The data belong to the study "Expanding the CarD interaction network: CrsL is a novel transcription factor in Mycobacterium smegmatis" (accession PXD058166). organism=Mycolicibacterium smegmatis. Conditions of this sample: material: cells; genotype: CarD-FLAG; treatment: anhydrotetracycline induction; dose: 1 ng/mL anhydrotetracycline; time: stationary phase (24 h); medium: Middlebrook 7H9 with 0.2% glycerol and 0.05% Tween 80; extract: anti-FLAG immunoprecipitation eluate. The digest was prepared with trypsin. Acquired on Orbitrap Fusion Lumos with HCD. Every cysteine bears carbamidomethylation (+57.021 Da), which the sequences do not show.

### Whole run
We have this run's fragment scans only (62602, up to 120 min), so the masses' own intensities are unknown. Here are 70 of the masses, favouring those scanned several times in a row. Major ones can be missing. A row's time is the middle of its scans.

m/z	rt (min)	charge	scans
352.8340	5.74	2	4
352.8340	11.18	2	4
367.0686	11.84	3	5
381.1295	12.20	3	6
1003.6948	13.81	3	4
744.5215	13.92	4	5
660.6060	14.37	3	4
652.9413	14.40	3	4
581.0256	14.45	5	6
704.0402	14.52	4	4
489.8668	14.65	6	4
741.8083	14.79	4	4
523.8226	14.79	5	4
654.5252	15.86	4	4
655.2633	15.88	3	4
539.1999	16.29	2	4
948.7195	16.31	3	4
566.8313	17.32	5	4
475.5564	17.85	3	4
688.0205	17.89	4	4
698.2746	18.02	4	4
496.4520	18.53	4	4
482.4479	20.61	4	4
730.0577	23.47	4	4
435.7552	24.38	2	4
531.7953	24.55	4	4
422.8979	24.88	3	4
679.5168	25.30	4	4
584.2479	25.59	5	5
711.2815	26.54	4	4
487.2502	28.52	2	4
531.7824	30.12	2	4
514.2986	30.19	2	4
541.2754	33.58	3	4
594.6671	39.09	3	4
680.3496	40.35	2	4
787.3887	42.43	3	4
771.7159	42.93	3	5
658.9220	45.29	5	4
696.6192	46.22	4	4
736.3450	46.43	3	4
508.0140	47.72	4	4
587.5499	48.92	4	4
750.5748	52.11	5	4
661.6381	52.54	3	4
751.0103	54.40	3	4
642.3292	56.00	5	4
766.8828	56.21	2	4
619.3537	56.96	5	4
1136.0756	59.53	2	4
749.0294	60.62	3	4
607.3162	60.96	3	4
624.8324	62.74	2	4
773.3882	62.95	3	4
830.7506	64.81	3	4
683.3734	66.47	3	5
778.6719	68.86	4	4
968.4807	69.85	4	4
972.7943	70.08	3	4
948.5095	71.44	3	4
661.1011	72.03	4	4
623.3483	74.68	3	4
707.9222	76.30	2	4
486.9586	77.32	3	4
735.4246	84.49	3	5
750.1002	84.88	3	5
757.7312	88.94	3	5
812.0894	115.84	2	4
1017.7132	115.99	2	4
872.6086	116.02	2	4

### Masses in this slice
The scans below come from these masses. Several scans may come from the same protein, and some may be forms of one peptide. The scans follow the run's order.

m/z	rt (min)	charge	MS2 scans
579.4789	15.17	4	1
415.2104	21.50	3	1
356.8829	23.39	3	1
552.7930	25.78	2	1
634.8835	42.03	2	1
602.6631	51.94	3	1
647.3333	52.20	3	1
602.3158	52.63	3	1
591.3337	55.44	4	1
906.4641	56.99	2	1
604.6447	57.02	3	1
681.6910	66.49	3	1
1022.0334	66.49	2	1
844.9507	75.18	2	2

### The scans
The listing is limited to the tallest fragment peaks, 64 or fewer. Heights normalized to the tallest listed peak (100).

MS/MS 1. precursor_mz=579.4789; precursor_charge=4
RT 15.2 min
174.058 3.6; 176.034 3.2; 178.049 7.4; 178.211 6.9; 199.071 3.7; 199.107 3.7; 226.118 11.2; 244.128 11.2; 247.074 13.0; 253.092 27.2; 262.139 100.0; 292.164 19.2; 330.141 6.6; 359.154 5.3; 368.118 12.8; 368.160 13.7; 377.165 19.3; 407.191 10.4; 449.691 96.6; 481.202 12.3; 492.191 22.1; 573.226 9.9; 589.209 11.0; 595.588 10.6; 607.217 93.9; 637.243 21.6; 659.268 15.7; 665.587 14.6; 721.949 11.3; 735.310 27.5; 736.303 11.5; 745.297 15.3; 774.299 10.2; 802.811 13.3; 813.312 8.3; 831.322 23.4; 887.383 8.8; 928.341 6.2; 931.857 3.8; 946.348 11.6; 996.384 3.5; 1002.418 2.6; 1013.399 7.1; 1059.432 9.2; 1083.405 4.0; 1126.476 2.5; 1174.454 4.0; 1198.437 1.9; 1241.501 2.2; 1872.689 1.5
Identified fragments: -
Best hit: unassigned

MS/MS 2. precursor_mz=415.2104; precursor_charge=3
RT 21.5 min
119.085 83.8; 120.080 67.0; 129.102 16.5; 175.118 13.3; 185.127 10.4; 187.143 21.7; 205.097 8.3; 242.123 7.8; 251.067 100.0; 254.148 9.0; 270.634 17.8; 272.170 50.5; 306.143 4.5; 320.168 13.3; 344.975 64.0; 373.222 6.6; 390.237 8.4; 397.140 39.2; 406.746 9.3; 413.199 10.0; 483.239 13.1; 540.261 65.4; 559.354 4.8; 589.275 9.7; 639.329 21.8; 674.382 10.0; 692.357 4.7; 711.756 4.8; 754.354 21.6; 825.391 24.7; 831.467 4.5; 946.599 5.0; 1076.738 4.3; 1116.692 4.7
Identified fragments:
120.08,imm. F
175.12,y(1)
205.10,b(2)
242.12,y(5)++
270.63,y(6)++
306.14,b(3)
320.17,y(7)++
413.20,y(9)++
483.24,y(5)
540.26,y(6)
639.33,y(7)
754.35,y(8)
825.39,y(9)
Best hit: FGTIADVGGGHGR (99%)
Protein: Hydroxyneurosporene-O-methyltransferase (MSMEI_0360, I7G1N9)

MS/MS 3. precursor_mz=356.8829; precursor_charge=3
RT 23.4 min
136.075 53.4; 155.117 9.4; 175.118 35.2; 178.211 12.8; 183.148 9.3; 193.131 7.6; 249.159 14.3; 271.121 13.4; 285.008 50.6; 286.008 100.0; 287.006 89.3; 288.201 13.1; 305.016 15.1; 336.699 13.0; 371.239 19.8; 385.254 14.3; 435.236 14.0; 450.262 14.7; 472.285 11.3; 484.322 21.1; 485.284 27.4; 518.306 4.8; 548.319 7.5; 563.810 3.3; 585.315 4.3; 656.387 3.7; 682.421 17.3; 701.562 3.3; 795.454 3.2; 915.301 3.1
Identified fragments:
175.12,y(1)
193.13,y(3)++
288.20,y(2)
385.25,y(3)
472.29,y(4)
485.28,y(8)++
682.42,y(6)
Best hit: VMRPLSPLR (99%)
Protein: Tetracenomycin polyketide synthesis O-methyltransferase TcmP (MSMEG_6473, A0R698)

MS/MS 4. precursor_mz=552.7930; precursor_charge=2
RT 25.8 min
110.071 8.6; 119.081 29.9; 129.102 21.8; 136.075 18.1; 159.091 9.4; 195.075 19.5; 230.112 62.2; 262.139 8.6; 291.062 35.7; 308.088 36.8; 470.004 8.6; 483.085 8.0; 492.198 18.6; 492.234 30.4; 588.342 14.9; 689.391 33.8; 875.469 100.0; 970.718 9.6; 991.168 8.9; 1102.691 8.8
Identified fragments:
159.09,imm. W
230.11,b(2)
588.34,y(5)
689.39,y(6)
875.47,y(7)
Best hit: TQWTNTVVR (80%)
Protein: Tetracenomycin polyketide synthesis O-methyltransferase TcmP (MSMEG_6473, A0R698), if the peptide is right

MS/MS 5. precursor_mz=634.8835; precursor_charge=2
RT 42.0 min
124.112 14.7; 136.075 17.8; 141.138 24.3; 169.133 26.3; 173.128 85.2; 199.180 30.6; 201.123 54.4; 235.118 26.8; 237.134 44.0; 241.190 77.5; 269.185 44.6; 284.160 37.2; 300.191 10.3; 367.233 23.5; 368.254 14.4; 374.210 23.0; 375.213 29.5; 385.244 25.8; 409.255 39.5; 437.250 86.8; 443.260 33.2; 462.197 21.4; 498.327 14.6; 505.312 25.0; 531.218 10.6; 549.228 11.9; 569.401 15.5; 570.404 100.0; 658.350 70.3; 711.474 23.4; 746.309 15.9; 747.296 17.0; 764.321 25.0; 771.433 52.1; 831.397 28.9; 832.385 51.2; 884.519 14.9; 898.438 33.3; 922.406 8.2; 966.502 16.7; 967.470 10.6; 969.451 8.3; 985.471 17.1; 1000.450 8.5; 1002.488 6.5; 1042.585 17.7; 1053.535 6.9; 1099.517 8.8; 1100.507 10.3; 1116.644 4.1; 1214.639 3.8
Identified fragments:
199.18,a(2)
201.12,y(2)-NH3
367.23,b(4)-H2O
385.24,b(4)
443.26,y(4)
498.33,b(5)
658.35,y(7)
771.43,y(8)
884.52,y(9)
1042.59,y(11)
Best hit: LLSAILGSAPQAK (90%)
Protein: Hydroxyneurosporene-O-methyltransferase (MSMEI_0360, I7G1N9)

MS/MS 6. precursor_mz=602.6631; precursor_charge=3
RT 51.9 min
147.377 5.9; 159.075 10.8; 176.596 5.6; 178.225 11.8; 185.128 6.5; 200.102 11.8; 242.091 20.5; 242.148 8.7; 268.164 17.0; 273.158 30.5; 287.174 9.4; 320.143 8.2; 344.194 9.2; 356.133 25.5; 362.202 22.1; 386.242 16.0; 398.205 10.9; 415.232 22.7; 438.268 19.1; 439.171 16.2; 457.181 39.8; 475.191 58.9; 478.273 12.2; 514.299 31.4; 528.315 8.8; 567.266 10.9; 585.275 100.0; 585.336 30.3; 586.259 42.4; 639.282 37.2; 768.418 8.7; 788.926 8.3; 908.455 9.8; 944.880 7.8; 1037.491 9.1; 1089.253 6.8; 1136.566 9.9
Identified fragments:
159.08,b(2)
320.14,y(5)++
639.28,y(5)
788.93,y(14)++
908.46,y(8)
1037.49,y(9)
1136.57,y(10)
Best hit: TGATLLLVEGVIPDHDR (90%)
Protein: Hydroxyneurosporene-O-methyltransferase (MSMEI_0360, I7G1N9)

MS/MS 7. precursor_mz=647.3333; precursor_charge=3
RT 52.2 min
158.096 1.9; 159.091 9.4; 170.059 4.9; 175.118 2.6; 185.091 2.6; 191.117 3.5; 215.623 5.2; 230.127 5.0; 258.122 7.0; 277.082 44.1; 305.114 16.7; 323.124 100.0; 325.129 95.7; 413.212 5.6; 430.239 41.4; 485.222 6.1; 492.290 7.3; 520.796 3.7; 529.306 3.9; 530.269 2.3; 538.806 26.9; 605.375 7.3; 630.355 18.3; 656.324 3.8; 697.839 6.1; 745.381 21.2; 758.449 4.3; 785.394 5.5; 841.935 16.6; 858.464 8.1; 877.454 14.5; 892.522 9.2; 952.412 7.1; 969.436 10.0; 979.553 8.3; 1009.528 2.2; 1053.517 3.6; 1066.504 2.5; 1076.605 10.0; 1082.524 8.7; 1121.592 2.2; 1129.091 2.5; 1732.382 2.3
Identified fragments:
159.09,imm. W
175.12,y(1)
215.62,y(4)++
230.13,a(2)
258.12,b(2)
413.21,y(4)-NH3
430.24,y(4)
485.22,b(8)++
529.31,y(5)
630.36,y(6)
745.38,y(7)
785.39,y(14)++
841.94,y(15)++
858.46,y(8)
877.45,y(16)++
952.41,b(8)-NH3
969.44,b(8)
1082.52,b(9)
Best hit: WAIDRPDDILDTVPGTR (99%)
Protein: Tetracenomycin polyketide synthesis O-methyltransferase TcmP (MSMEG_6473, A0R698)

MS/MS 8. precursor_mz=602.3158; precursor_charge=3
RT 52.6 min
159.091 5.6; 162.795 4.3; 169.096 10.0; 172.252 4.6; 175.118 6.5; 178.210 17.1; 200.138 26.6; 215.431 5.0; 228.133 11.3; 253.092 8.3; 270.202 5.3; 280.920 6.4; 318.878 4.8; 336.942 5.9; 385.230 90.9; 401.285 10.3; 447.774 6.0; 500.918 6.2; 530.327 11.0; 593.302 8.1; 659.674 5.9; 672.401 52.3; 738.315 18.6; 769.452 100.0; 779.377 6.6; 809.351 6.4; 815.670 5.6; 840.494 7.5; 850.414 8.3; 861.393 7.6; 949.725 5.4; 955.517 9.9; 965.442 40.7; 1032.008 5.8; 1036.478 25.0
Identified fragments:
159.09,imm. W
169.10,int AP
175.12,y(1)
200.14,a(2)
228.13,b(2)
253.09,int HD
385.23,y(7)++
401.29,y(3)
530.33,y(4)
593.30,b(5)
672.40,y(6)
769.45,y(7)
779.38,b(6)
840.49,y(8)
850.41,b(7)
955.52,y(9)
965.44,b(8)
1036.48,b(9)
Best hit: NIIHDWADAPAAEILR (99%)
Protein: Hydroxyneurosporene-O-methyltransferase (MSMEI_0360, I7G1N9)

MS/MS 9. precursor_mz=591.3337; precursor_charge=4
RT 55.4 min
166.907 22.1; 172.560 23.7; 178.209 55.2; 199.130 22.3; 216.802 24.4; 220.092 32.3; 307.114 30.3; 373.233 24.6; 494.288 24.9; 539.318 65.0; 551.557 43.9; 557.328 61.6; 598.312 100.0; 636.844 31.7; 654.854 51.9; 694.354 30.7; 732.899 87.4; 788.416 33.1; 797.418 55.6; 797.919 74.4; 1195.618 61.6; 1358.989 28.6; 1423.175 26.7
Identified fragments:
539.32,b(6)-H2O
557.33,b(6)
598.31,y(10)++
654.85,y(11)++
732.90,y(13)++
788.42,y(14)-H2O++
797.42,y(14)++
797.92,y(14)++ isotope
1195.62,y(10)
Best hit: TGATLLLVEGVIPDHDRAFPLK (60%)
Protein: Hydroxyneurosporene-O-methyltransferase (MSMEI_0360, I7G1N9), if the peptide is right

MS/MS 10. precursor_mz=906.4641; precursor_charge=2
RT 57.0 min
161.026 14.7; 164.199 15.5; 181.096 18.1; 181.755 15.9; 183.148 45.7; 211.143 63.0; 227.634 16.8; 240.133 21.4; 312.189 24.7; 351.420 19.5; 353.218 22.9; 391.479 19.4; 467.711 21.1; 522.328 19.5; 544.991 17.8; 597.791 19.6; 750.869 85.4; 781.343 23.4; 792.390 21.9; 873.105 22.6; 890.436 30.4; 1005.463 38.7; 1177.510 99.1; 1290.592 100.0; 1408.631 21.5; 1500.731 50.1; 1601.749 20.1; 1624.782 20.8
Identified fragments:
183.15,a(2)
211.14,b(2)
312.19,b(3)
522.33,b(5)
750.87,y(14)++
792.39,y(15)-H2O++
890.44,y(8)
1005.46,y(9)
1177.51,y(11)
1290.59,y(12)
1500.73,y(14)
Best hit: LPTPILGDDMAAEIAER (90%)
Protein: Tetracenomycin polyketide synthesis O-methyltransferase TcmP (MSMEG_6473, A0R698)

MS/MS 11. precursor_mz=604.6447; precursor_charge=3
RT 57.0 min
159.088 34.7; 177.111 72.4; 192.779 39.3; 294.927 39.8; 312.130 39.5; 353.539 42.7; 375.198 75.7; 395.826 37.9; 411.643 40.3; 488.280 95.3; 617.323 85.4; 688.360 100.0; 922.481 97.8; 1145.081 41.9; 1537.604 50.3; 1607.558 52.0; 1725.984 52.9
Identified fragments:
375.20,y(3)
488.28,y(4)
617.32,y(5)
688.36,y(6)
922.48,b(9)
Best hit: LPTPILGDDMAAEIAER (90%)
Protein: Tetracenomycin polyketide synthesis O-methyltransferase TcmP (MSMEG_6473, A0R698)

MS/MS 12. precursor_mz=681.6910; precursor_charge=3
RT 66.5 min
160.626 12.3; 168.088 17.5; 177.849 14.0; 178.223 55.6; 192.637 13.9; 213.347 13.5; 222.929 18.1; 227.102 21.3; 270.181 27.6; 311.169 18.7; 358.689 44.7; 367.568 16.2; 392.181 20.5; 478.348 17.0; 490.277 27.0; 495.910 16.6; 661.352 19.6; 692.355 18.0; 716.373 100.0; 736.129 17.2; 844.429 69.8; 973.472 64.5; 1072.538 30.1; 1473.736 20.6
Identified fragments:
227.10,int PE
270.18,b(3)
311.17,int PNV
358.69,y(6)++
392.18,int LYD
490.28,y(4)
661.35,b(6)
716.37,y(6)
844.43,y(8)
973.47,y(9)
1072.54,y(10)
Best hit: GVLYDLPNVVEGAPEMLAR (90%)
Protein: Hydroxyneurosporene-O-methyltransferase (MSMEI_0360, I7G1N9)

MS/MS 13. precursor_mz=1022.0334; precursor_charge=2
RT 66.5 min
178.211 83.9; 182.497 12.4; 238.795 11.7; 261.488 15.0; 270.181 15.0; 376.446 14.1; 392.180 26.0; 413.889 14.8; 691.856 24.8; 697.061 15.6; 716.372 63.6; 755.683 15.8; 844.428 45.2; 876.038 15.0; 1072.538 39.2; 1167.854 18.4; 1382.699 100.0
The same neutral mass as scan 12, in a different charge state and at about the same time. Shared peaks include that scan's b(3), y(6), y(8) and y(10).
Identified fragments:
270.18,b(3)
392.18,int LYD
691.86,y(13)++
716.37,y(6)
844.43,y(8)
1072.54,y(10)
1382.70,y(13)
Best hit: GVLYDLPNVVEGAPEMLAR (90%)
Protein: Hydroxyneurosporene-O-methyltransferase (MSMEI_0360, I7G1N9)

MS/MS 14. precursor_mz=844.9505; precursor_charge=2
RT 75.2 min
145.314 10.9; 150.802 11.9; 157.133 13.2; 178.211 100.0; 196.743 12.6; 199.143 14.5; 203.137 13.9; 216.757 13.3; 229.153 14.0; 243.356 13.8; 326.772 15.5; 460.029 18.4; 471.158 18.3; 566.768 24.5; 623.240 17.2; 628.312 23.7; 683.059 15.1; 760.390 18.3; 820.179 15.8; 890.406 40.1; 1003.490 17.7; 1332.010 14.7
Identified fragments:
199.14,b(2)
203.14,y(2)
628.31,b(6)
Best hit: VVPTACPYSLIEGVAI (60%)
Protein: Hydroxyneurosporene-O-methyltransferase (MSMEI_0360, I7G1N9), if the peptide is right

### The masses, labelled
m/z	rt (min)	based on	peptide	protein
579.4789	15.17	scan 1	unlabelled	-
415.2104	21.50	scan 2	FGTIADVGGGHGR	Hydroxyneurosporene-O-methyltransferase (I7G1N9)
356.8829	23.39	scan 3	VMRPLSPLR	Tetracenomycin polyketide synthesis O-methyltransferase TcmP (A0R698)
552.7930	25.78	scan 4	TQWTNTVVR (uncertain)	Tetracenomycin polyketide synthesis O-methyltransferase TcmP (A0R698), if the peptide is right
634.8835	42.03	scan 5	LLSAILGSAPQAK	Hydroxyneurosporene-O-methyltransferase (I7G1N9)
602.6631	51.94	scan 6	TGATLLLVEGVIPDHDR	Hydroxyneurosporene-O-methyltransferase (I7G1N9)
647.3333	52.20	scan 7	WAIDRPDDILDTVPGTR	Tetracenomycin polyketide synthesis O-methyltransferase TcmP (A0R698)
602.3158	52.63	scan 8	NIIHDWADAPAAEILR	Hydroxyneurosporene-O-methyltransferase (I7G1N9)
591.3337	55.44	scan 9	TGATLLLVEGVIPDHDRAFPLK (uncertain)	Hydroxyneurosporene-O-methyltransferase (I7G1N9), if the peptide is right
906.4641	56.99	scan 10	LPTPILGDDMAAEIAER	Tetracenomycin polyketide synthesis O-methyltransferase TcmP (A0R698)
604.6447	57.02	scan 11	LPTPILGDDMAAEIAER	Tetracenomycin polyketide synthesis O-methyltransferase TcmP (A0R698)
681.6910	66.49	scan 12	GVLYDLPNVVEGAPEMLAR	Hydroxyneurosporene-O-methyltransferase (I7G1N9)
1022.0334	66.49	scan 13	GVLYDLPNVVEGAPEMLAR	Hydroxyneurosporene-O-methyltransferase (I7G1N9)
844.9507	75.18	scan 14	VVPTACPYSLIEGVAI (uncertain)	Hydroxyneurosporene-O-methyltransferase (I7G1N9), if the peptide is right

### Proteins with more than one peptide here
- Scans 2, 5, 6, 8, 12 and 13: 5 peptides of Hydroxyneurosporene-O-methyltransferase (MSMEI_0360, I7G1N9). These scans cover residues 196-240, 269-284 and 292-308 of its 362 residues. Scans 9 and 14 may belong here too.
- Scans 3, 7, 10 and 11: 3 peptides of Tetracenomycin polyketide synthesis O-methyltransferase TcmP (MSMEG_6473, A0R698). These scans cover residues 29-45, 212-228 and 254-262 of its 272 residues. Scan 4 may belong here too.